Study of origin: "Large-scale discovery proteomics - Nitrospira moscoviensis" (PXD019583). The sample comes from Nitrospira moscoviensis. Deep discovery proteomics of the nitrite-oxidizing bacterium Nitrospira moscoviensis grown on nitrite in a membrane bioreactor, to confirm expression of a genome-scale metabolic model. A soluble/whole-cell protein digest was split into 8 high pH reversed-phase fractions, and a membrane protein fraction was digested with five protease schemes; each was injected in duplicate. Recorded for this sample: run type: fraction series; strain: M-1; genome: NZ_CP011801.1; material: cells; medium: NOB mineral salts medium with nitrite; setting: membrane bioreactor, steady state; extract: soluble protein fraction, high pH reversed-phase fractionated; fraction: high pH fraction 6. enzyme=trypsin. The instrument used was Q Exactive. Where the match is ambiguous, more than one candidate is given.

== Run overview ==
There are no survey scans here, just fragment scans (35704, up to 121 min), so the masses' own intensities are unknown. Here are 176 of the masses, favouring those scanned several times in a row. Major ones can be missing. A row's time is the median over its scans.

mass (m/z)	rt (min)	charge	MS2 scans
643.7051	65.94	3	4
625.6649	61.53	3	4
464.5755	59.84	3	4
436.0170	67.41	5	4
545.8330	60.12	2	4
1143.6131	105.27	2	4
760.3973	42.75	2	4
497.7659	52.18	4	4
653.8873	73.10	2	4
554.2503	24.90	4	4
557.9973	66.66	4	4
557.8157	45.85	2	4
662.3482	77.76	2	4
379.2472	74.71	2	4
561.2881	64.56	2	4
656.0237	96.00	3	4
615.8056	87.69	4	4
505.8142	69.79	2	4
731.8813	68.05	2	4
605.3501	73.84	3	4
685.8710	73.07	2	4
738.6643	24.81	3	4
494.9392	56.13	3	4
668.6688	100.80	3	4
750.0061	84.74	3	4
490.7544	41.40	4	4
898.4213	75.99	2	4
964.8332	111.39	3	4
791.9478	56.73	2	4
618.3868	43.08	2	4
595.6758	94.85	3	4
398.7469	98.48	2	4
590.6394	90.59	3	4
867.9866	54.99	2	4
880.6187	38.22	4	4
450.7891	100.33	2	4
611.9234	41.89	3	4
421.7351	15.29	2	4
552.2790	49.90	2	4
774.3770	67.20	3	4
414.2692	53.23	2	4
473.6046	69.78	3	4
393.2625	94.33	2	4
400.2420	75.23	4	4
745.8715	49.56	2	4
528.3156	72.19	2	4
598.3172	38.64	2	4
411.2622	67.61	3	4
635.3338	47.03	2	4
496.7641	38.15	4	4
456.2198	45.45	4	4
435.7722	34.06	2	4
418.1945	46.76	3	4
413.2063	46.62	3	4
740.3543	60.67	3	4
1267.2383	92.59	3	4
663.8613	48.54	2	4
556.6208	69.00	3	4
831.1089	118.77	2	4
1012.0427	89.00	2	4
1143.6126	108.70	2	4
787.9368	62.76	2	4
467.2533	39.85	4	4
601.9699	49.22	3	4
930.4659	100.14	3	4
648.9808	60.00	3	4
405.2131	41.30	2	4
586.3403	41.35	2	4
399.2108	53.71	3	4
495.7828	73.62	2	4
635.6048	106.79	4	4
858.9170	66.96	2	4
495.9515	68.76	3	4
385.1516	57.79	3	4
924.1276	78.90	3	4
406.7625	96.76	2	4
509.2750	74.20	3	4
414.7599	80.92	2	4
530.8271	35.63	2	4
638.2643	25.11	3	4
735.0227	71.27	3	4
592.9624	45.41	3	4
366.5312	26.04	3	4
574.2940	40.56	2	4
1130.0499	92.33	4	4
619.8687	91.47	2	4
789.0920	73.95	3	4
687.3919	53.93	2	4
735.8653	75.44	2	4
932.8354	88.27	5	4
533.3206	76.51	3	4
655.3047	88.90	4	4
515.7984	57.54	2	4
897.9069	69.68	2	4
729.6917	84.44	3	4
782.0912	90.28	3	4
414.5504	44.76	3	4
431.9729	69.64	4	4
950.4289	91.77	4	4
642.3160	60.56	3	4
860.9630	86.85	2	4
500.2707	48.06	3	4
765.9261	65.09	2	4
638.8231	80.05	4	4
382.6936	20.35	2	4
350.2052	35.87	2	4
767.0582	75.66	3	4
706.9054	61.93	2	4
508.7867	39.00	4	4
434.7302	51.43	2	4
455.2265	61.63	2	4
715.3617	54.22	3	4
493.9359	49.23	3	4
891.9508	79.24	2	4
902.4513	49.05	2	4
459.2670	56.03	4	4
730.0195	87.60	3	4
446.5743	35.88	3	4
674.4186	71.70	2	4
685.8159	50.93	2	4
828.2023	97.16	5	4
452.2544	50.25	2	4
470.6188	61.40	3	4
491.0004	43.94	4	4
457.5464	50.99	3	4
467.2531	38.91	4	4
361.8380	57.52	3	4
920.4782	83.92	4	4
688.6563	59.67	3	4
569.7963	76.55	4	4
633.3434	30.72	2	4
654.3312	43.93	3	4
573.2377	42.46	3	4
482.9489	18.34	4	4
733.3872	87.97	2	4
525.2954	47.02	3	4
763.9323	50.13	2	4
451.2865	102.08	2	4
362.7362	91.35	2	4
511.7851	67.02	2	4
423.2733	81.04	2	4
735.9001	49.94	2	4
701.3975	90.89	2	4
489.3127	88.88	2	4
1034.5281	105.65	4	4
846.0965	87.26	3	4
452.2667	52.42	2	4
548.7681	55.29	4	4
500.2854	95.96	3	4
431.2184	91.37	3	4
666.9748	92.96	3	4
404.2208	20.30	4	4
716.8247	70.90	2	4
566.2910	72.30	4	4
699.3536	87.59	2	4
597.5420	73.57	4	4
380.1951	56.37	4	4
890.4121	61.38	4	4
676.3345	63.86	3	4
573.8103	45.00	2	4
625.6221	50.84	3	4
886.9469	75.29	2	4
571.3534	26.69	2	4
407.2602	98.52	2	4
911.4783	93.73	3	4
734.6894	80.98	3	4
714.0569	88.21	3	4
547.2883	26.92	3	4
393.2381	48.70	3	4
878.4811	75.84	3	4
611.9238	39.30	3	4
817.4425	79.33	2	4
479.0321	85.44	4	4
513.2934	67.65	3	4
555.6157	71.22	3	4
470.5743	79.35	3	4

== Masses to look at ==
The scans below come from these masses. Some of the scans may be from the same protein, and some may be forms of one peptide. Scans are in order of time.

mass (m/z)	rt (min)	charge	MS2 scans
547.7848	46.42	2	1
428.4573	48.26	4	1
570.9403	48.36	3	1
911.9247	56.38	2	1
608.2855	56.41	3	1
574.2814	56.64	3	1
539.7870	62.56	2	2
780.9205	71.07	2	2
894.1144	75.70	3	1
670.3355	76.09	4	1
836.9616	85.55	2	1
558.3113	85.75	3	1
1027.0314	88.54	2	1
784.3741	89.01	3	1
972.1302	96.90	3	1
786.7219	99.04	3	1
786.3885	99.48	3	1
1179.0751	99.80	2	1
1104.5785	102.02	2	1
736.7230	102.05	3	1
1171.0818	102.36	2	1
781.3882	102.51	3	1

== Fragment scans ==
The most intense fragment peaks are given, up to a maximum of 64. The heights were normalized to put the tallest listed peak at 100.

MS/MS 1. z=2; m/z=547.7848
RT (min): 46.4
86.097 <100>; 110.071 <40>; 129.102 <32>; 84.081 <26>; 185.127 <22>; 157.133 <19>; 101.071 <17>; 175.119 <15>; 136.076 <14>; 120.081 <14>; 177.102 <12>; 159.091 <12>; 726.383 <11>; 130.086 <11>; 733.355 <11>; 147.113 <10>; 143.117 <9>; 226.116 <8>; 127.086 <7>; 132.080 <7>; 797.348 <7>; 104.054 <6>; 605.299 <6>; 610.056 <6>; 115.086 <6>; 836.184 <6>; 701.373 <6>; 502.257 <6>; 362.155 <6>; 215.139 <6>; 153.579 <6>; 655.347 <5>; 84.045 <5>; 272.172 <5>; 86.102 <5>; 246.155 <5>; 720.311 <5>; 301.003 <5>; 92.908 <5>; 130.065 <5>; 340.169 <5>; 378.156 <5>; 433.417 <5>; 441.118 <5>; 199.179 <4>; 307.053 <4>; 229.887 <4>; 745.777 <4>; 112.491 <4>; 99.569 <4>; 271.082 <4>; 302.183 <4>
Peak annotations:
- 175.119: y1 +R
- 246.155: y2 +A
- 797.348: y6
- 185.127: b2 +AL
- 157.133: a2
- 84.045: immonium E-H2O
- 86.097: immonium L/I
- 101.071: immonium Q
- 104.054: immonium M
- 120.081: immonium F
Match: ALIQFM[Oxidation]EAR
Certainty: highly likely
Also possible: -
Source protein: Uncharacterized protein (NITMOv2_4416, A0A0K2GIM4)

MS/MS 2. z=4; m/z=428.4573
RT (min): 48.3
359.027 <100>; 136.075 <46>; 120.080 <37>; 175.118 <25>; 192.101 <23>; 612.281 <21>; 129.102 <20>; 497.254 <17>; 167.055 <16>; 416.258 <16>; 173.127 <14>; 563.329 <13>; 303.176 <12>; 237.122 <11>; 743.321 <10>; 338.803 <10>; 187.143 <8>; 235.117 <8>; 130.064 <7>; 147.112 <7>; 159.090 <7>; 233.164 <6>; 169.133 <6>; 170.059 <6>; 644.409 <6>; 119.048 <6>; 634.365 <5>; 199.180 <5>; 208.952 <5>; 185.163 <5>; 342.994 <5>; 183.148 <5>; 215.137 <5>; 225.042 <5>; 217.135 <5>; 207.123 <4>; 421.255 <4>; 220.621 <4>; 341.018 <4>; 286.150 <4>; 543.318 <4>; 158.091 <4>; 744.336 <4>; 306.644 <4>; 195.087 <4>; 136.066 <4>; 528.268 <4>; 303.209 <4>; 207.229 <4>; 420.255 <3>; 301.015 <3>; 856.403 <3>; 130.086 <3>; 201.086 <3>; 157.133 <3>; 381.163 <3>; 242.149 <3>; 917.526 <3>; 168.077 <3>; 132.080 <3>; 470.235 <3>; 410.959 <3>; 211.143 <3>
Peak annotations:
- 175.118: y1 +R
- 303.176: y2 +Q
- 220.621: y3++ +H
- 497.254: y4 +G
- 612.281: y5 +N[Deamidated]
- 306.644: y5++
- 743.321: y6 +M
- 856.403: y7 +L
- 158.091: y1-NH3
- 286.150: y2-NH3
- 237.122: a2
- 381.163: internal-HGW
- 136.075: immonium Y
- 159.090: immonium W
Match: YTPHGWILMN[Deamidated]GHQR
Certainty: almost certain
Also possible: -
Source protein: Putative Permease, YjgP/YjgQ family (NITMOv2_1858, A0A0K2GBF1)

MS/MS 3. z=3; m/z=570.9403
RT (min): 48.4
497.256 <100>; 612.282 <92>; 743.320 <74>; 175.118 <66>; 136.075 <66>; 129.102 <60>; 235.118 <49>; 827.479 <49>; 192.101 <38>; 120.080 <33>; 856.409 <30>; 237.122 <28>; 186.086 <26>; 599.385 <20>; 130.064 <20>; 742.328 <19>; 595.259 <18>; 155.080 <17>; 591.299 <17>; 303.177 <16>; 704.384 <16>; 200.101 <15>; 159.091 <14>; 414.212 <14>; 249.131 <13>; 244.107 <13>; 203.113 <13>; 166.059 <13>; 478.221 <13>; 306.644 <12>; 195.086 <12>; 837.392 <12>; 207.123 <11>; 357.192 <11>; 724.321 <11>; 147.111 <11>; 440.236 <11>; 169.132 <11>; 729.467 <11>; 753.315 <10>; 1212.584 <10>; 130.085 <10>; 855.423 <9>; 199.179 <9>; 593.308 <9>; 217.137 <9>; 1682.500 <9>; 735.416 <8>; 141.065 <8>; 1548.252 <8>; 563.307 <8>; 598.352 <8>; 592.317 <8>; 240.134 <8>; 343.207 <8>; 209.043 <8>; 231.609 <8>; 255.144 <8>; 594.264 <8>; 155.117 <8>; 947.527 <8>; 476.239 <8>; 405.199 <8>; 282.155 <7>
The same neutral mass as scan 2, in a different charge state and at about the same time. Shared peaks include scan 2's y1, y2, y4, y5, y5++, y6 and y7.
Peak annotations:
- 175.118: y1 +R
- 303.177: y2 +Q
- 440.236: y3 +H
- 497.256: y4 +G
- 249.131: y4++
- 612.282: y5 +N[Deamidated]
- 306.644: y5++
- 743.320: y6 +M
- 856.409: y7 +L
- 1212.584: y10 +GWI
- 742.328: b6
- 855.423: b7 +I
- 595.259: y5-NH3
- 724.321: b6-H2O
- 837.392: b7-H2O
- 237.122: a2
- 195.086: internal-HG
- 207.123: internal-PH-CO
- 235.118: internal-PH
- 244.107: internal-GW
- 357.192: internal-GWI
- 478.221: internal-PHGW
- 591.299: internal-PHGWI
- 704.384: internal-PHGWIL
- 136.075: immonium Y
- 159.091: immonium W
Match: YTPHGWILMN[Deamidated]GHQR
Certainty: almost certain
Also possible: -
Source protein: Putative Permease, YjgP/YjgQ family (NITMOv2_1858, A0A0K2GBF1)

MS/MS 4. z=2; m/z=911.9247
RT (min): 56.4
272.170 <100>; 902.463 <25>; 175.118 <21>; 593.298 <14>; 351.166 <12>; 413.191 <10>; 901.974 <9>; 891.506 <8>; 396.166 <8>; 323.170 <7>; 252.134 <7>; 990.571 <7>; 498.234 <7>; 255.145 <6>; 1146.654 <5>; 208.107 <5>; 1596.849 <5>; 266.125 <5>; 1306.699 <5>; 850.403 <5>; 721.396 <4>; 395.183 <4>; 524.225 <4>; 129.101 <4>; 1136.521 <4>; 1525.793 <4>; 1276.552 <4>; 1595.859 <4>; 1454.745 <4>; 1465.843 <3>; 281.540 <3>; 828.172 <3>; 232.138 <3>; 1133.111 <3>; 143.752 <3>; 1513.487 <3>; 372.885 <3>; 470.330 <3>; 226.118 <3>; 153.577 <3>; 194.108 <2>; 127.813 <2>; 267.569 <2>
Peak annotations:
- 175.118: y1 +R
- 272.170: y2 +P
- 850.403: y8
- 413.191: b3 +QFH
- 255.145: y2-NH3
- 395.183: b3-H2O
- 396.166: b3-NH3
- 524.225: b4-NH3
- 266.125: internal-HQ
Match: QFHQFGVESFGTADPR
Certainty: highly likely
Also possible: -
Source protein: Histidine--tRNA ligase (hisS, A0A0K2GJW2)

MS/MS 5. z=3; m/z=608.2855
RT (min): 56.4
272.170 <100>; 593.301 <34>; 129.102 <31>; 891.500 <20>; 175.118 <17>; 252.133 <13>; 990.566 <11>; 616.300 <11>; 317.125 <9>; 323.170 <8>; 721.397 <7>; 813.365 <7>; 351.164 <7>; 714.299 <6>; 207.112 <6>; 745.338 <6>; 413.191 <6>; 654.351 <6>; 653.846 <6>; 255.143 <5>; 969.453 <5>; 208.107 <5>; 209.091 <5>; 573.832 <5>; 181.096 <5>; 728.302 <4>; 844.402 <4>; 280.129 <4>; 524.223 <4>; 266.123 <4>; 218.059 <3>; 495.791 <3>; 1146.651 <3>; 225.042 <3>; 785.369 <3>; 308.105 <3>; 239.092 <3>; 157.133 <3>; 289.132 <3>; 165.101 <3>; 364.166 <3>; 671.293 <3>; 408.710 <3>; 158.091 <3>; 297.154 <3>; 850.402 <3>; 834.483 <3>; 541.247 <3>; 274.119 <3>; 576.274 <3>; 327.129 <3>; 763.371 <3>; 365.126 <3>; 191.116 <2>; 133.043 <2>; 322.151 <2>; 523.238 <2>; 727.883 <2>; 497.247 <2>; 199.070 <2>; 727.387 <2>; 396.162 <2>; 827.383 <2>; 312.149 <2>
Same neutral mass as scan 4, at another charge and at about the same time. Shared peaks include that scan's b3, y1, y2 and y8.
Peak annotations:
- 175.118: y1 +R
- 272.170: y2 +P
- 616.300: y6
- 763.371: y7 +F
- 850.402: y8 +S
- 413.191: b3 +QFH
- 541.247: b4 +Q
- 745.338: b6 +FG
- 844.402: b7 +V
- 158.091: y1-NH3
- 255.143: y2-NH3
- 396.162: b3-NH3
- 523.238: b4-H2O
- 524.223: b4-NH3
- 671.293: b5-NH3
- 364.166: b6-H2O++
- 827.383: b7-NH3
Match: QFHQFGVESFGTADPR
Certainty: almost certain
Also possible: -
Source protein: Histidine--tRNA ligase (hisS, A0A0K2GJW2)
Further peaks fit a co-eluting peptide: QPAAFC[Carbamidomethyl]GVVGLKPTYGR (3+, m/z 607.65): b3 297.154, y5 593.301, y6 721.397, y7 834.483, y8 891.500, y9 990.566, y11 1146.651

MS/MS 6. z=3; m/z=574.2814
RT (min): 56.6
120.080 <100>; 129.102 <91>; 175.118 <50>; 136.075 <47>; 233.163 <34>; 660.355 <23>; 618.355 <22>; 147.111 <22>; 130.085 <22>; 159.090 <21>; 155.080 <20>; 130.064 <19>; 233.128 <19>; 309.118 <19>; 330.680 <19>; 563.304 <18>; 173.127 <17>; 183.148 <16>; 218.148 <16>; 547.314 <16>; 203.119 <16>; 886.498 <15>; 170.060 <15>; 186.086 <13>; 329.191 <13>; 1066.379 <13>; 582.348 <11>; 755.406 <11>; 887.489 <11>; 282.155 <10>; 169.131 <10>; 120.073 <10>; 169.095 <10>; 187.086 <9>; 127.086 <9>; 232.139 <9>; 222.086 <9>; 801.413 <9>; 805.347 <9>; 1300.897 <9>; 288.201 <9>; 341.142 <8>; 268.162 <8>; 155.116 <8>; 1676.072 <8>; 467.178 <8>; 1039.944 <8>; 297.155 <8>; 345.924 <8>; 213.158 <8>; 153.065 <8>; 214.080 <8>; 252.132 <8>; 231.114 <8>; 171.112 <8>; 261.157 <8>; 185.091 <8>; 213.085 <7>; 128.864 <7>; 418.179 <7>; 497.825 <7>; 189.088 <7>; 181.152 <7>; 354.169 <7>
Peak annotations:
- 175.118: y1 +R
- 232.139: y2 +G
- 329.191: y3 +P
- 563.304: y5 +PH
- 282.155: y5++
- 660.355: y6 +P
- 330.680: y6++
- 887.489: y9 +GAV
- 231.114: b2 +MV
- 203.119: a2
Match: MVMM[Oxidation]LPDGAVPPHPGR
Certainty: about even
Also possible: MVM[Oxidation]MLPDGAVPPHPGR - less likely
Source protein: Histidine--tRNA ligase (hisS, A0A0K2GJW2)

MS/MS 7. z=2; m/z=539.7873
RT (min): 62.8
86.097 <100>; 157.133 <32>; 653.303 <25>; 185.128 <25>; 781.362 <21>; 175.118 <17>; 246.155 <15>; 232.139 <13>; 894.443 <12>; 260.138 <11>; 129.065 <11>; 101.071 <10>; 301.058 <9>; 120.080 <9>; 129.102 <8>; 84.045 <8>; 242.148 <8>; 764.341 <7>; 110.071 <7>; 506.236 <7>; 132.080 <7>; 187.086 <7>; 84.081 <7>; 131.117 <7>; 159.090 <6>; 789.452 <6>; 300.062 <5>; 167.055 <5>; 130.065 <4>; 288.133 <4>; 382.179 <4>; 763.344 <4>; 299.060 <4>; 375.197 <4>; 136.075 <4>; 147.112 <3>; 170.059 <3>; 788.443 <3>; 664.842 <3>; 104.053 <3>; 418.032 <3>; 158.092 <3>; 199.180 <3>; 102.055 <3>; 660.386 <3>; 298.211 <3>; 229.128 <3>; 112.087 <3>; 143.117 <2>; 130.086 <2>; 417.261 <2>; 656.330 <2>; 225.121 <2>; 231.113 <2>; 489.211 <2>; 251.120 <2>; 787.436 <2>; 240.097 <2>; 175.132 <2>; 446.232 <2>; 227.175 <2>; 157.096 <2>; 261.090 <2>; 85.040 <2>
Relative to scan 1, this peptide measures about 16.00 Da lighter. The peaks in common include that scan's b2, y1 and y2. Shifted by that mass: that scan's y6 to 781.362.
Peak annotations:
- 175.118: y1 +R
- 246.155: y2 +A
- 375.197: y3 +E
- 506.236: y4 +M
- 653.303: y5 +F
- 781.362: y6 +Q
- 894.443: y7 +I
- 185.128: b2 +AL
- 298.211: b3 +I
- 158.092: y1-NH3
- 229.128: y2-NH3
- 489.211: y4-NH3
- 763.344: y6-H2O
- 764.341: y6-NH3
- 382.179: y6-H2O++
- 157.133: a2
- 199.180: internal-LI-CO
- 227.175: internal-LI
- 242.148: internal-IQ
- 261.090: internal-ME
- 84.045: immonium E-H2O
- 86.097: immonium L/I
- 101.071: immonium Q
- 102.055: immonium E
- 104.053: immonium M
- 112.087: immonium R-NH3
- 120.080: immonium F
Match: ALIQFMEAR
Certainty: almost certain
Also possible: -
Source protein: Uncharacterized protein (NITMOv2_4416, A0A0K2GIM4)

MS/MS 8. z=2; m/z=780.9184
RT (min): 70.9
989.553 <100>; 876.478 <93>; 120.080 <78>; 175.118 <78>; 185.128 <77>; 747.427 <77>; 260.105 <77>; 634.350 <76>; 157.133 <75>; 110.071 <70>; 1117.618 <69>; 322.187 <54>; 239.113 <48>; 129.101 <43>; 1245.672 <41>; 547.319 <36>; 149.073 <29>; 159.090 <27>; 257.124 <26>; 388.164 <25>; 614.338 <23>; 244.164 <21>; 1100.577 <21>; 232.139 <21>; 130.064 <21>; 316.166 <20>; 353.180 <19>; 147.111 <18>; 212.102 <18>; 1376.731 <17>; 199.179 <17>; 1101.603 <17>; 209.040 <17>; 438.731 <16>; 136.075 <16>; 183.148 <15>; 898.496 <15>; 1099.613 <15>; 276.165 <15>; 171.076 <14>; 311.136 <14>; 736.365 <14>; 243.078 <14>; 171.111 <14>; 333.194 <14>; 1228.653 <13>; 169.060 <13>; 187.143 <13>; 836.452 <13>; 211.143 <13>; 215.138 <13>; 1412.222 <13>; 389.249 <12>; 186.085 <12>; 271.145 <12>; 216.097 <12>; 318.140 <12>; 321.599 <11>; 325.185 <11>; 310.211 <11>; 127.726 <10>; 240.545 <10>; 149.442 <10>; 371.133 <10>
Peak annotations:
- 175.118: y1 +R
- 276.165: y2 +T
- 389.249: y3 +L
- 547.319: y5 +GT
- 634.350: y6 +S
- 747.427: y7 +L
- 876.478: y8 +E
- 989.553: y9 +L
- 1117.618: y10 +Q
- 1245.672: y11 +Q
- 1376.731: y12 +M
- 185.128: b2 +AI
- 316.166: b3 +M
- 1099.613: y10-H2O
- 1100.577: y10-NH3
- 1228.653: y11-NH3
- 614.338: y11-H2O++
- 157.133: a2
- 187.143: internal-TL-CO
- 215.138: internal-TL
- 257.124: internal-QQ
- 260.105: internal-MQ
- 388.164: internal-MQQ
Match: AIMQQLELSGTLTR
Certainty: almost certain
Also possible: -
Source protein: Histone deacetylase domain-containing protein (NITMOv2_3599, A0A0K2GGC5)

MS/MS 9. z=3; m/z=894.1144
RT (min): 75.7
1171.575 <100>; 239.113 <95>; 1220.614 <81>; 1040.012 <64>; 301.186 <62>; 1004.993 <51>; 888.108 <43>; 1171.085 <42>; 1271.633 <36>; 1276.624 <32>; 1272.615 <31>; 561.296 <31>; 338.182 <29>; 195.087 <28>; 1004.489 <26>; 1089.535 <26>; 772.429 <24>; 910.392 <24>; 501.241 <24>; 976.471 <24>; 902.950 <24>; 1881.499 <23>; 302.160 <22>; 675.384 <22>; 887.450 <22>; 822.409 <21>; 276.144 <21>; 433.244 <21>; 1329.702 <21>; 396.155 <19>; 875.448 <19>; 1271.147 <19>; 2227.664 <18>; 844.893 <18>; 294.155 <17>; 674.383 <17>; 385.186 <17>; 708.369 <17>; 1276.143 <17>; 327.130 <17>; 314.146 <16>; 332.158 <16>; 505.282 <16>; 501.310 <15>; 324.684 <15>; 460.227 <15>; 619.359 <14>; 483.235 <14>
Peak annotations:
- 1004.489: y19++
- 1040.012: y20++ +A
- 1089.535: y21++ +V
- 1171.085: y22++ +Y
- 1220.614: y23++ +V
- 1271.147: y24++ +T
- 239.113: b2 +HT
- 338.182: b3 +V
- 501.241: b4 +Y
- 875.448: b8
- 708.369: y13-NH3++
- 483.235: b4-H2O
- 1171.575: b11-H2O
- 844.893: b17-NH3++
- 887.450: p-H2O+++
- 433.244: internal-VYVA
- 1004.993: y19++ iso1
Match: HTVYVAGFGEQGSPAGFSALEELRR picked at isotope +2
Certainty: highly likely
Also possible: -
Source protein: Histidine--tRNA ligase (hisS, A0A0K2GJW2)

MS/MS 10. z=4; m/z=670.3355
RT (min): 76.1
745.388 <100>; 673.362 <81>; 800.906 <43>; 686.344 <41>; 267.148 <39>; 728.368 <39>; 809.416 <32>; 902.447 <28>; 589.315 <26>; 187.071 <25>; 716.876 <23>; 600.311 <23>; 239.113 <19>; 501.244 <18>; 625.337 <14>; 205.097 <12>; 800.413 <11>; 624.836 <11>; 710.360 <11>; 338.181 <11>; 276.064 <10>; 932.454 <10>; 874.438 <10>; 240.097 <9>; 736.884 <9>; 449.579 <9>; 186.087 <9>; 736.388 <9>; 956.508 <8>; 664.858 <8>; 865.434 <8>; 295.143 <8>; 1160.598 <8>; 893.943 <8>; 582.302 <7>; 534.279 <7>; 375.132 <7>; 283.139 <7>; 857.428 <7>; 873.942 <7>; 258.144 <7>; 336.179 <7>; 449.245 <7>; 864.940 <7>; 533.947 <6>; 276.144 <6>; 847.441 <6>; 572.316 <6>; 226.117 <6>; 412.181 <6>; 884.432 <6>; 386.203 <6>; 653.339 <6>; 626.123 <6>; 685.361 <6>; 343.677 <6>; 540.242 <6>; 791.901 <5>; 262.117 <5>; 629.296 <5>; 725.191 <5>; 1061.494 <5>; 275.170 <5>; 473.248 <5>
Peak annotations:
- 589.315: y10++
- 624.836: y11++ +A
- 673.362: y12++ +P
- 449.245: y12+++
- 716.876: y13++ +S
- 745.388: y14++ +G
- 809.416: y15++ +Q
- 873.942: y16++ +E
- 902.447: y17++ +G
- 239.113: b2 +HT
- 338.181: b3 +V
- 501.244: b4 +Y
- 600.311: b5 +V
- 336.179: b6++ +A
- 728.368: b7 +G
- 932.454: b9 +FG
- 1061.494: b10 +E
- 685.361: y5-NH3
- 956.508: y8-NH3
- 1160.598: y10-NH3
- 736.388: y14-H2O++
- 800.413: y15-H2O++
- 800.906: y15-NH3++
- 864.940: y16-H2O++
- 893.943: y17-NH3++
- 582.302: b5-H2O
- 653.339: b6-H2O
- 710.360: b7-H2O
- 857.428: b8-H2O
- 473.248: a4
- 572.316: a5
- 186.087: internal-QG
- 187.071: internal-GE
- 205.097: internal-GF
- 226.117: internal-PAG
- 262.117: internal-GFG
- 449.579: y12+++ iso1
- 625.337: y11++ iso1
- 736.884: y14-H2O++ iso1
- 874.438: y16++ iso1
Match: HTVYVAGFGEQGSPAGFSALEELRR
Certainty: almost certain
Also possible: -
Source protein: Histidine--tRNA ligase (hisS, A0A0K2GJW2)

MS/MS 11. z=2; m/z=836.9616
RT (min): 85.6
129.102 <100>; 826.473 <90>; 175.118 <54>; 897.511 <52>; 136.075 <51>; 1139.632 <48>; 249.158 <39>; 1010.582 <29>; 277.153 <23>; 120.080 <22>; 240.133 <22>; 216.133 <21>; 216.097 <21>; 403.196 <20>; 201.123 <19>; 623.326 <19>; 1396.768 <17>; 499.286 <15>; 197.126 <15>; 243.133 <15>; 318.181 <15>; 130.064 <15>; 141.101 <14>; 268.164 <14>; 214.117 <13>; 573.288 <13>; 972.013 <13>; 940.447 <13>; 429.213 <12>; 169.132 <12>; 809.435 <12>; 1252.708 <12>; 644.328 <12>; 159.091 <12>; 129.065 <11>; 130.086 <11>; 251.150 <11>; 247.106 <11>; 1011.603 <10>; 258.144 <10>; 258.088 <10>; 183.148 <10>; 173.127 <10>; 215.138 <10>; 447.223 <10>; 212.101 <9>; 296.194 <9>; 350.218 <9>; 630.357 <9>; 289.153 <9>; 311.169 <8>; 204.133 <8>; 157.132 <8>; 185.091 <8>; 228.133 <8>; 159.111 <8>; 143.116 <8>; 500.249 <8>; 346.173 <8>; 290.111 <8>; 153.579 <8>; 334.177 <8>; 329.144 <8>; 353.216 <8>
Peak annotations:
- 175.118: y1 +R
- 630.357: y6
- 826.473: y8 +PV
- 897.511: y9 +A
- 1010.582: y10 +L
- 1139.632: y11 +E
- 1252.708: y12 +I
- 1396.768: y14 +GS
- 277.153: b2 +LY
- 334.177: b3 +G
- 809.435: y8-NH3
- 403.196: b4-H2O
- 249.158: a2
- 240.133: internal-GSI-H2O
- 258.144: internal-GSI
- 268.164: internal-APV
- 296.194: internal-PVV
- 353.216: internal-PVVG
- 136.075: immonium Y
Match: LYGSIELAPVVGLADR
Certainty: almost certain
Also possible: -
Source protein: ATP phosphoribosyltransferase (hisG, A0A0K2G8S0)

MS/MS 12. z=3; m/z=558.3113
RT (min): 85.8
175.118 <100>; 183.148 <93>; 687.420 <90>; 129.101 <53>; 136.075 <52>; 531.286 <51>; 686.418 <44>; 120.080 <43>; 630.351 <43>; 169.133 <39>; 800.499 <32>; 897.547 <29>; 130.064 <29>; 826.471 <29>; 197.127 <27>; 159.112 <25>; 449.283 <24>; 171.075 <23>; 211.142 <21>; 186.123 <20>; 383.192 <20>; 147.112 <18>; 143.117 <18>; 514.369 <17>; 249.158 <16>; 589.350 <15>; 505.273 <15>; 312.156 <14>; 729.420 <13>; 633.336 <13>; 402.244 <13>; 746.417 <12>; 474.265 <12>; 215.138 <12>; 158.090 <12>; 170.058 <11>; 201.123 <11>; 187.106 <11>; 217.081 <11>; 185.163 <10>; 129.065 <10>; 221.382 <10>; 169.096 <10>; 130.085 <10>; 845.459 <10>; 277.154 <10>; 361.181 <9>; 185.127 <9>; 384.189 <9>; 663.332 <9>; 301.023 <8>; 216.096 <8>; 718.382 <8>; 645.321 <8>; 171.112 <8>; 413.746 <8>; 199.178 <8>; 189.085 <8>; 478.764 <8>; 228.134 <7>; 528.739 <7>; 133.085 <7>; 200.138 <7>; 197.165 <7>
The same neutral mass as scan 11, in a different charge state and at about the same time. Recurring here: that scan's b2, y1, y6 and y8.
Peak annotations:
- 175.118: y1 +R
- 361.181: y3 +AD
- 474.265: y4 +L
- 531.286: y5 +G
- 630.351: y6 +V
- 729.420: y7 +V
- 826.471: y8 +P
- 277.154: b2 +LY
- 663.332: b6
- 158.090: y1-NH3
- 645.321: b6-H2O
- 249.158: a2
- 136.075: immonium Y
Match: LYGSIELAPVVGLADR
Certainty: almost certain
Also possible: -
Source protein: ATP phosphoribosyltransferase (hisG, A0A0K2G8S0)

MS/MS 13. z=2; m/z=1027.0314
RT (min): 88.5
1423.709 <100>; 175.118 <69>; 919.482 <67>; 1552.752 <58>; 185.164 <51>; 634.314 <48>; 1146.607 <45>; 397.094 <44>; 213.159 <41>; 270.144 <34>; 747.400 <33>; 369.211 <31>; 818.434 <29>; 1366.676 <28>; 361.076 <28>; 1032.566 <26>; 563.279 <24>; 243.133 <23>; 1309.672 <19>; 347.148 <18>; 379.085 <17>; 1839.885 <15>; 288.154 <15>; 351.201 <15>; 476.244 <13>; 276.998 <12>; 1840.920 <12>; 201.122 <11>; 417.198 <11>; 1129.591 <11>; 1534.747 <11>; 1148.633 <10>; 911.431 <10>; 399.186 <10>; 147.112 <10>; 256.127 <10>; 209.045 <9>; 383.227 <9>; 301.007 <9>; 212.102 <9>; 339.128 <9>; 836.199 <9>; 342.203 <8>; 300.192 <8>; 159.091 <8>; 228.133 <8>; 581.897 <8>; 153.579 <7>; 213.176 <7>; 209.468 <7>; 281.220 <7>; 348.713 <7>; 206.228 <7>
Peak annotations:
- 175.118: y1 +R
- 476.244: y4 +SVD
- 563.279: y5 +S
- 634.314: y6 +A
- 747.400: y7 +L
- 818.434: y8 +A
- 919.482: y9 +T
- 1032.566: y10 +L
- 1146.607: y11 +N
- 1309.672: y12 +Y
- 1423.709: y14 +GG
- 1552.752: y15 +E
- 1839.885: y18 +SSL
- 213.159: b2 +LV
- 300.192: b3 +S
- 1129.591: y11-NH3
- 1534.747: y15-H2O
- 369.211: b4-H2O
- 185.164: a2
- 201.122: internal-SL
- 228.133: internal-NL
- 243.133: internal-LE
- 270.144: internal-SSL-H2O
- 288.154: internal-SSL
- 417.198: internal-SSLE
Match: LVSSLEGGYNLTALASSVDR picked at isotope +1
Certainty: almost certain
Also possible: -
Source protein: Histone deacetylase domain-containing protein (NITMOv2_3599, A0A0K2GGC5)

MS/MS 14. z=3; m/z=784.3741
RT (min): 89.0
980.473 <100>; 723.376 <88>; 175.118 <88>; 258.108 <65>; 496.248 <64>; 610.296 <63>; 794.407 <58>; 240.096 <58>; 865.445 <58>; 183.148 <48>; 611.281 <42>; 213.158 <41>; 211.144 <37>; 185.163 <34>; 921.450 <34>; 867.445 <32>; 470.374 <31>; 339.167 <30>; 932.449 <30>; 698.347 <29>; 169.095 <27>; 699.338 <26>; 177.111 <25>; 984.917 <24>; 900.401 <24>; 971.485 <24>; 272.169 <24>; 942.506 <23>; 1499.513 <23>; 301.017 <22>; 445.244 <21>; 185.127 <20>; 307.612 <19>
Peak annotations: none made
Match: unknown

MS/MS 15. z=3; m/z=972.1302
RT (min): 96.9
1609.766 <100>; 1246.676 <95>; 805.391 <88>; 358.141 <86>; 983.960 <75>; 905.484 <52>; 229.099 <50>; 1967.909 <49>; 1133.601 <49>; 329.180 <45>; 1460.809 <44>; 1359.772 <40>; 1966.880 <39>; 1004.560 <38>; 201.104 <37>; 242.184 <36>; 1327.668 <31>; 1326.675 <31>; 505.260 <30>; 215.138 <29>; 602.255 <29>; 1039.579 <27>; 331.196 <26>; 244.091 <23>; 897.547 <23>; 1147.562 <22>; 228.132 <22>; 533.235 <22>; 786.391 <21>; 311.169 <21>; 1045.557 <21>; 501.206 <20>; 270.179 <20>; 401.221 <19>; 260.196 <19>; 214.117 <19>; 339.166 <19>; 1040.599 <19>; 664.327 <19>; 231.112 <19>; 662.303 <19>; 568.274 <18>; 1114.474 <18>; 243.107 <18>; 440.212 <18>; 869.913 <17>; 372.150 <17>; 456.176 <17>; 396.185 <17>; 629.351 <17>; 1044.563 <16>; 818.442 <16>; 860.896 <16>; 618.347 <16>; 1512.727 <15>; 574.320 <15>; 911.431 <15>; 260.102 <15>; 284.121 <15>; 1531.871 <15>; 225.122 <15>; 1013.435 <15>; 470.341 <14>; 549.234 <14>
Peak annotations:
- 260.196: y2 +LK
- 1039.579: y8
- 1326.675: y11 +GDD
- 1512.727: y13 +GE
- 1609.766: y14 +P
- 805.391: y14++
- 869.913: y15++ +E
- 983.960: y17++ +PM
- 372.150: b5
- 242.184: y2-H2O
- 501.206: b6-H2O
- 602.255: b7-H2O
- 244.091: internal-GEG
- 284.121: internal-EPG
- 311.169: internal-NVP
- 329.180: internal-TIN
- 358.141: internal-PME
- 1327.668: y11 iso1
Match: GAGEGFTINVPMEPGEGDDAYREIFLK picked at isotope +2
Certainty: highly likely
Also possible: -
Source protein: Histone deacetylase domain-containing protein (NITMOv2_3599, A0A0K2GGC5)

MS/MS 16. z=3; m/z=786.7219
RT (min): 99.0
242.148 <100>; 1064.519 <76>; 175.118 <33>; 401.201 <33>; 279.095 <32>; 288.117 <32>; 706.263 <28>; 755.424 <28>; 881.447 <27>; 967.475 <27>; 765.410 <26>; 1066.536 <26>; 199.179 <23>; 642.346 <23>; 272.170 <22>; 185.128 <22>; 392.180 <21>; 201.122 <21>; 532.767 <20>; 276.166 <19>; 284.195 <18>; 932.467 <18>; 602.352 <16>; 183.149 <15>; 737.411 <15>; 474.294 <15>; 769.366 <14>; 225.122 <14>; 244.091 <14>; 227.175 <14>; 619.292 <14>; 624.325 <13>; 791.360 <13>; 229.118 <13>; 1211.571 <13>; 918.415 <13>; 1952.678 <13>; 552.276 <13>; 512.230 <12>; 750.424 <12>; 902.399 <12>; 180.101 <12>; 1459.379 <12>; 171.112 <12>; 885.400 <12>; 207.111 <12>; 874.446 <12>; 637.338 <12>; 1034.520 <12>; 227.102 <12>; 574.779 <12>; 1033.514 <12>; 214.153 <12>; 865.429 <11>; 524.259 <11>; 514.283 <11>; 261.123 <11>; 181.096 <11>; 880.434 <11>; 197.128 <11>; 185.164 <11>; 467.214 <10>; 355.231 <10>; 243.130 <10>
Peak annotations:
- 474.294: y4
- 602.352: y5 +Q
- 765.410: y6 +Y
- 880.434: y7 +D
- 967.475: y8 +S
- 1064.519: y9 +P
- 532.767: y9++
- 1211.571: y10 +M[Oxidation]
- 242.148: b2 +IQ
- 355.231: b3 +I
- 642.346: b6 +SEA
- 755.424: b7 +L
- 1033.514: b9 +YD
- 524.259: y9-NH3++
- 225.122: b2-NH3
- 624.325: b6-H2O
- 737.411: b7-H2O
- 214.153: a2
- 288.117: internal-SEA
- 392.180: internal-LYD
- 401.201: internal-ISEA
- 706.263: internal-PSDYQD
- 1034.520: b9 iso1
Match: IQISEALYDIM[Oxidation]PSDYQDLVK picked at isotope +1
Certainty: almost certain
Also possible: -
Source protein: Pyruvate:ferredoxin oxidoreductase, beta subunit (porB, A0A0K2G8G1)

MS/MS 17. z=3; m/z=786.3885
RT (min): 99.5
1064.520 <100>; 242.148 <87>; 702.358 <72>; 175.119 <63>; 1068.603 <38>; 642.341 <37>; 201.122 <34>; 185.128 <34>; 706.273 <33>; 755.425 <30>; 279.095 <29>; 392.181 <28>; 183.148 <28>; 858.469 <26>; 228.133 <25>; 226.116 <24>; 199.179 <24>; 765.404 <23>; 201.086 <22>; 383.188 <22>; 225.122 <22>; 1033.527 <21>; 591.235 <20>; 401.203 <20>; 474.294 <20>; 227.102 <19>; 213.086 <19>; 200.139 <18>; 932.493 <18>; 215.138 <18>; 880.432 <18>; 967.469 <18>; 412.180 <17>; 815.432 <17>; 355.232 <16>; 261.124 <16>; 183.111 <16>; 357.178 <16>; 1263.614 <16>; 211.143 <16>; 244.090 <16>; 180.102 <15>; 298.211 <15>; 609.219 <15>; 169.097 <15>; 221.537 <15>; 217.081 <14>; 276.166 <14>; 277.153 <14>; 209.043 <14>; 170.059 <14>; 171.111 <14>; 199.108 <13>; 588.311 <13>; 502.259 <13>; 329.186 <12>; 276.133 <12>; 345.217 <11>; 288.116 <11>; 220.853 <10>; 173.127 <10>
Peak annotations:
- 474.294: y4
- 765.404: y6 +YQ
- 880.432: y7 +D
- 967.469: y8 +S
- 1064.520: y9 +P
- 242.148: b2 +IQ
- 355.232: b3 +I
- 642.341: b6 +SEA
- 755.425: b7 +L
- 225.122: b2-NH3
- 288.116: internal-SEA
- 392.181: internal-LYD
- 401.203: internal-ISEA
- 591.235: internal-PSDYQ
Match: IQISEALYDIM[Oxidation]PSDYQDLVK
Certainty: almost certain
Also possible: -
Source protein: Pyruvate:ferredoxin oxidoreductase, beta subunit (porB, A0A0K2G8G1)

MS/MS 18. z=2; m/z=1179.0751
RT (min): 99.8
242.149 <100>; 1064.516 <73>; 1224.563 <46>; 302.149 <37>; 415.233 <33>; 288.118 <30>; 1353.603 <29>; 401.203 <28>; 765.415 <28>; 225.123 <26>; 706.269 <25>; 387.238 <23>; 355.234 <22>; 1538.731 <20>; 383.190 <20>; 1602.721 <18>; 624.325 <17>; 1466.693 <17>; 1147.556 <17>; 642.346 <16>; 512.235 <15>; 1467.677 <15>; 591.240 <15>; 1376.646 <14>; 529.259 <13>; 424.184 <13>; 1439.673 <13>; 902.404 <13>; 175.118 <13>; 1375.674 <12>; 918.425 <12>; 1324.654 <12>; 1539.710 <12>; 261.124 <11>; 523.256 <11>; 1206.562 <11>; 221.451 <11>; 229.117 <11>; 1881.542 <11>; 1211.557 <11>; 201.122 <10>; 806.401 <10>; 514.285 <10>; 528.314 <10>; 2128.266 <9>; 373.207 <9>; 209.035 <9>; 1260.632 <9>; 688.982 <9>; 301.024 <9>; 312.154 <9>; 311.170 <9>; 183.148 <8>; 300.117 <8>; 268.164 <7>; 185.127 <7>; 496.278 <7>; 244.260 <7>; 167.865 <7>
Same neutral mass as scan 17, at another charge and at about the same time. Recurring here: scan 17's b2, b3, b6, y6 and y9.
Peak annotations:
- 765.415: y6
- 1064.516: y9 +PSD
- 1211.557: y10 +M[Oxidation]
- 1324.654: y11 +I
- 1439.673: y12 +D
- 1602.721: y13 +Y
- 242.149: b2 +IQ
- 355.234: b3 +I
- 642.346: b6 +SEA
- 1147.556: y10-CH4SO
- 1375.674: y12-CH4SO
- 1538.731: y13-CH4SO
- 225.123: b2-NH3
- 624.325: b6-H2O
- 288.118: internal-SEA
- 300.117: internal-PSD
- 401.203: internal-ISEA
- 591.240: internal-PSDYQ
- 706.269: internal-PSDYQD
Match: IQISEALYDIM[Oxidation]PSDYQDLVK
Certainty: highly likely
Also possible: -
Source protein: Pyruvate:ferredoxin oxidoreductase, beta subunit (porB, A0A0K2G8G1)

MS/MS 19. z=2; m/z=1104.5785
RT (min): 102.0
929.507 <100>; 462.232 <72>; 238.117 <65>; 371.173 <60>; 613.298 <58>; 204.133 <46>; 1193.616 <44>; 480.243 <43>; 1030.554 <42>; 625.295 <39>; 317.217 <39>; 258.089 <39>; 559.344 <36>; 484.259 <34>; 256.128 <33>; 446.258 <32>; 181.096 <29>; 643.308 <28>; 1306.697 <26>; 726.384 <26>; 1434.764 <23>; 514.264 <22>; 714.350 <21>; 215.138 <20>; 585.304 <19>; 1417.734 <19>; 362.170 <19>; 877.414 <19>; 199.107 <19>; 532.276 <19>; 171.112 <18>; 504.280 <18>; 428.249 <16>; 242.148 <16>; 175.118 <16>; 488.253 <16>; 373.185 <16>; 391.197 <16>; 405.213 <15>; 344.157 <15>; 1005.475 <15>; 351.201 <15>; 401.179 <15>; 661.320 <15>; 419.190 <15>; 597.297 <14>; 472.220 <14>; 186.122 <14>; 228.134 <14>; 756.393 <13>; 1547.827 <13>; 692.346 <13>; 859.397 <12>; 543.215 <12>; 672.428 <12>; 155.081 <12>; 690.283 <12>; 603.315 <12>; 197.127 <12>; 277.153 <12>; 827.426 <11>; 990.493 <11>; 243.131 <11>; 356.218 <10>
Peak annotations:
- 204.133: y2 +GK
- 317.217: y3 +I
- 446.258: y4 +E
- 559.344: y5 +L
- 672.428: y6 +I
- 929.507: y8 +PC[Carbamidomethyl]
- 1030.554: y9 +T
- 1193.616: y10 +Y
- 1306.697: y11 +L
- 1434.764: y12 +Q
- 1547.827: y13 +L
- 243.131: b2 +EI
- 661.320: b6
- 186.122: y2-H2O
- 428.249: y4-H2O
- 1417.734: y12-NH3
- 480.243: b5-H2O
- 643.308: b6-H2O
- 756.393: b7-H2O
- 215.138: a2
- 238.117: internal-GPT-H2O
- 256.128: internal-GPT
- 344.157: internal-PTY-H2O
- 356.218: internal-ILE
- 362.170: internal-PTY
- 371.173: internal-PC[Carbamidomethyl]I
- 405.213: internal-YLQ
- 419.190: internal-GPTY
- 472.220: internal-TPC[Carbamidomethyl]I
- 484.259: internal-PC[Carbamidomethyl]IL
- 603.315: internal-PTYLQ
- 613.298: internal-PC[Carbamidomethyl]ILE
- 726.384: internal-PC[Carbamidomethyl]ILEI
Match: EIGPTYLQLYTPC[Carbamidomethyl]ILEIGK
Certainty: almost certain
Also possible: -
Source protein: Pyruvate:ferredoxin oxidoreductase, beta subunit (porB, A0A0K2G8G1)

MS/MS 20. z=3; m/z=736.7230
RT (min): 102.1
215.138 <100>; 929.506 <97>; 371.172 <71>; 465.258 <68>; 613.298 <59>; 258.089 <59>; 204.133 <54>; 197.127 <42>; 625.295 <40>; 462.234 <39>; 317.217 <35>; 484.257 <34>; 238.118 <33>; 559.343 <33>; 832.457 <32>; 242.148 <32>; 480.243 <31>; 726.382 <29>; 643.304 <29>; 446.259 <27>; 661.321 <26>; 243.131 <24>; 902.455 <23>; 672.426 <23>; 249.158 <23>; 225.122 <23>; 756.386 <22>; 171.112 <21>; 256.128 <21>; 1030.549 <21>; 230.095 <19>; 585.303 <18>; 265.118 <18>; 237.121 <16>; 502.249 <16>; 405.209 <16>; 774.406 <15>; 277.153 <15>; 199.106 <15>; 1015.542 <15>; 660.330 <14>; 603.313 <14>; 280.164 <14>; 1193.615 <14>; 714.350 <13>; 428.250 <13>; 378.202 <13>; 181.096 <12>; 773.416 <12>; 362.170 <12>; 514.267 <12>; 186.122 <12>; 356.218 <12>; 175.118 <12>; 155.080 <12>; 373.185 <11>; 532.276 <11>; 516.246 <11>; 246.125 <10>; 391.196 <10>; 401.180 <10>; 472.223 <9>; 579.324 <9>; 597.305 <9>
The same neutral mass as scan 19, in a different charge state and at about the same time. Recurring here: scan 19's y2, y3, y4, y5, y6, y8, y9 and y10.
Peak annotations:
- 204.133: y2 +GK
- 317.217: y3 +I
- 446.259: y4 +E
- 559.343: y5 +L
- 672.426: y6 +I
- 832.457: y7 +C[Carbamidomethyl]
- 929.506: y8 +P
- 465.258: y8++
- 1030.549: y9 +T
- 1193.615: y10 +Y
- 597.305: y10++
- 243.131: b2 +EI
- 661.321: b6
- 774.406: b7 +L
- 902.455: b8 +Q
- 1015.542: b9 +L
- 186.122: y2-H2O
- 428.250: y4-H2O
- 225.122: b2-H2O
- 480.243: b5-H2O
- 643.304: b6-H2O
- 756.386: b7-H2O
- 215.138: a2
- 155.080: internal-GP
- 171.112: internal-IG
- 181.096: internal-PT-H2O
- 199.106: internal-PT
- 230.095: internal-PC[Carbamidomethyl]-CO
- 237.121: internal-TY-CO
- 238.118: internal-GPT-H2O
- 242.148: internal-LQ
- 249.158: internal-YL-CO
- 256.128: internal-GPT
- 258.089: internal-PC[Carbamidomethyl]
- 265.118: internal-TY
- 277.153: internal-YL
- 356.218: internal-ILE
- 362.170: internal-PTY
- 371.172: internal-PC[Carbamidomethyl]I
- 378.202: internal-TYL
- 405.209: internal-YLQ
- 472.223: internal-TPC[Carbamidomethyl]I
- 484.257: internal-PC[Carbamidomethyl]IL
- 516.246: internal-C[Carbamidomethyl]ILE
- 603.313: internal-PTYLQ
- 613.298: internal-PC[Carbamidomethyl]ILE
- 726.382: internal-PC[Carbamidomethyl]ILEI
Match: EIGPTYLQLYTPC[Carbamidomethyl]ILEIGK
Certainty: almost certain
Also possible: -
Source protein: Pyruvate:ferredoxin oxidoreductase, beta subunit (porB, A0A0K2G8G1)

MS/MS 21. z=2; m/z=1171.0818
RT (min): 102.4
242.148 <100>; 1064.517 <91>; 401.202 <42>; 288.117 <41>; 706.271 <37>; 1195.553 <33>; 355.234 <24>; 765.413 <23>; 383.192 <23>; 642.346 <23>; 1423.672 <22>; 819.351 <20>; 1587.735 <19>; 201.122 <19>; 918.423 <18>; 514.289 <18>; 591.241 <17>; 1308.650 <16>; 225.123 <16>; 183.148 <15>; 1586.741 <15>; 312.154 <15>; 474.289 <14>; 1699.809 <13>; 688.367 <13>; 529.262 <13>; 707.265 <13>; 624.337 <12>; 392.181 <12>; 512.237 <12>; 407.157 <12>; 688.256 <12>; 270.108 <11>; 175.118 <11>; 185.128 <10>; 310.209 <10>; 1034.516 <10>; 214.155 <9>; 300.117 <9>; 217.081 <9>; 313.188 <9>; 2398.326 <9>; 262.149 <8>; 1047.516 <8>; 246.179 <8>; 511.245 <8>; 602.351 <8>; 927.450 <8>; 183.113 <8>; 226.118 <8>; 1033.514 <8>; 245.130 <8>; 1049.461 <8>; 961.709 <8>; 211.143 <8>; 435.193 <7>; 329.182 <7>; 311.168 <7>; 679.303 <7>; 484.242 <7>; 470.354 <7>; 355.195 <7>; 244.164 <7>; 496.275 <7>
Compared with scan 18, the neutral mass is about 15.99 Da lighter. Shared peaks include that scan's b2, b3, b6, y6 and y9. Shifted by that mass: scan 18's y10 to 1195.553, y11 to 1308.650, y12 to 1423.672, y13 to 1586.741.
Peak annotations:
- 246.179: y2 +VK
- 474.289: y4 +DL
- 602.351: y5 +Q
- 765.413: y6 +Y
- 1064.517: y9 +PSD
- 1195.553: y10 +M
- 1308.650: y11 +I
- 1423.672: y12 +D
- 1586.741: y13 +Y
- 1699.809: y14 +L
- 242.148: b2 +IQ
- 355.234: b3 +I
- 642.346: b6 +SEA
- 1033.514: b9 +LYD
- 1047.516: y9-NH3
- 225.123: b2-NH3
- 624.337: b6-H2O
- 214.155: a2
- 183.113: internal-IS-H2O
- 185.128: internal-AL
- 201.122: internal-IS
- 217.081: internal-SE
- 245.130: internal-IM
- 270.108: internal-SEA-H2O
- 288.117: internal-SEA
- 300.117: internal-PSD
- 311.168: internal-QIS-H2O
- 329.182: internal-QIS
- 392.181: internal-LYD
- 401.202: internal-ISEA
- 407.157: internal-DYQ
- 591.241: internal-PSDYQ
- 1034.516: b9 iso1
- 1587.735: y13 iso1
Match: IQISEALYDIMPSDYQDLVK
Certainty: almost certain
Also possible: -
Source protein: Pyruvate:ferredoxin oxidoreductase, beta subunit (porB, A0A0K2G8G1)

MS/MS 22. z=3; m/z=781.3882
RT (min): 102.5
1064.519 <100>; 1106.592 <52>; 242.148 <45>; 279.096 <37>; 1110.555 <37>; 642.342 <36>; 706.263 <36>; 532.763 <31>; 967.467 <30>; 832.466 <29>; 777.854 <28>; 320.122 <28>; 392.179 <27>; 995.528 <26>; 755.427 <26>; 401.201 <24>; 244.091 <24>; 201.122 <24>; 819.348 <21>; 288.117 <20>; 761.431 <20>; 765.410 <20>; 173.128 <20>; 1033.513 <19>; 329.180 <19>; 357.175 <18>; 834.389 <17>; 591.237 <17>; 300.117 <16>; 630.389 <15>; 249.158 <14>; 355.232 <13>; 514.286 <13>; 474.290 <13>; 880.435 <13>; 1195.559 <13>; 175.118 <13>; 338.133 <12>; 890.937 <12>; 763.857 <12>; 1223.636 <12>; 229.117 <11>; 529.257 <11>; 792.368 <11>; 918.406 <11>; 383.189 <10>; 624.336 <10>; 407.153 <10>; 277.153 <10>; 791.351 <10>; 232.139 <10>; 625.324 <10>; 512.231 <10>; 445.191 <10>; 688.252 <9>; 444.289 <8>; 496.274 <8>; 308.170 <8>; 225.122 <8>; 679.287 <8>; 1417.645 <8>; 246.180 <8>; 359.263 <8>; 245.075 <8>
Peak annotations:
- 246.180: y2 +VK
- 359.263: y3 +L
- 474.290: y4 +D
- 765.410: y6 +YQ
- 880.435: y7 +D
- 967.467: y8 +S
- 1064.519: y9 +P
- 532.763: y9++
- 1195.559: y10 +M
- 242.148: b2 +IQ
- 355.232: b3 +I
- 642.342: b6 +SEA
- 755.427: b7 +L
- 1033.513: b9 +YD
- 225.122: b2-NH3
- 624.336: b6-H2O
- 288.117: internal-SEA
- 300.117: internal-PSD
- 329.180: internal-QIS
- 357.175: internal-QDL
- 392.179: internal-LYD
- 401.201: internal-ISEA
- 407.153: internal-DYQ
- 591.237: internal-PSDYQ
- 706.263: internal-PSDYQD
Match: IQISEALYDIMPSDYQDLVK picked at isotope +1
Certainty: almost certain
Also possible: -
Source protein: Pyruvate:ferredoxin oxidoreductase, beta subunit (porB, A0A0K2G8G1)

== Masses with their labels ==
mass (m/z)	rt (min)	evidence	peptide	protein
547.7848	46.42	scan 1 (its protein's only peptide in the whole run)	ALIQFM[Oxidation]EAR	Uncharacterized protein (A0A0K2GIM4) (rests on one peptide)
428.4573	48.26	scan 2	YTPHGWILMN[Deamidated]GHQR	Putative Permease, YjgP/YjgQ family (A0A0K2GBF1)
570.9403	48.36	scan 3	YTPHGWILMN[Deamidated]GHQR	Putative Permease, YjgP/YjgQ family (A0A0K2GBF1)
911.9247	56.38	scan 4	QFHQFGVESFGTADPR	hisS
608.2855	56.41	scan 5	QFHQFGVESFGTADPR	hisS
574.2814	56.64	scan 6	MVMM[Oxidation]LPDGAVPPHPGR (site uncertain)	hisS
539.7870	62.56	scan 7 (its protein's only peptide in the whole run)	ALIQFMEAR	Uncharacterized protein (A0A0K2GIM4) (rests on one peptide)
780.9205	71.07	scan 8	AIMQQLELSGTLTR	Histone deacetylase domain-containing protein (A0A0K2GGC5)
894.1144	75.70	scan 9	HTVYVAGFGEQGSPAGFSALEELRR picked at isotope +2	hisS
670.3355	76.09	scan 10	HTVYVAGFGEQGSPAGFSALEELRR	hisS
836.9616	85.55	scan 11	LYGSIELAPVVGLADR	hisG
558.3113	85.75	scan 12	LYGSIELAPVVGLADR	hisG
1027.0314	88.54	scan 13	LVSSLEGGYNLTALASSVDR picked at isotope +1	Histone deacetylase domain-containing protein (A0A0K2GGC5)
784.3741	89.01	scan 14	no label	-
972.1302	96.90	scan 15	GAGEGFTINVPMEPGEGDDAYREIFLK picked at isotope +2	Histone deacetylase domain-containing protein (A0A0K2GGC5)
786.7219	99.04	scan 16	IQISEALYDIM[Oxidation]PSDYQDLVK picked at isotope +1	porB
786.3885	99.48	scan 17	IQISEALYDIM[Oxidation]PSDYQDLVK	porB
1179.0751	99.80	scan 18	IQISEALYDIM[Oxidation]PSDYQDLVK	porB
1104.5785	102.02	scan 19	EIGPTYLQLYTPC[Carbamidomethyl]ILEIGK	porB
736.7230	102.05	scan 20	EIGPTYLQLYTPC[Carbamidomethyl]ILEIGK	porB
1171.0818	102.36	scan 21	IQISEALYDIMPSDYQDLVK	porB
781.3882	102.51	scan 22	IQISEALYDIMPSDYQDLVK picked at isotope +1	porB

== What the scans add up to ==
- Scans 4, 5, 6, 9 and 10: 3 peptides of Histidine--tRNA ligase (hisS, A0A0K2GJW2). These scans cover residues 122-137 and 309-349 of its 427 residues.
- Scans 8, 13 and 15: 3 peptides of Histone deacetylase domain-containing protein (NITMOv2_3599, A0A0K2GGC5). These scans cover residues 30-43, 204-230 and 287-306 of its 314 residues.
- Scans 16, 17, 18, 19, 20, 21 and 22: 2 peptides of Pyruvate:ferredoxin oxidoreductase, beta subunit (porB, A0A0K2G8G1). These scans cover residues 6-25 and 228-246 of its 302 residues.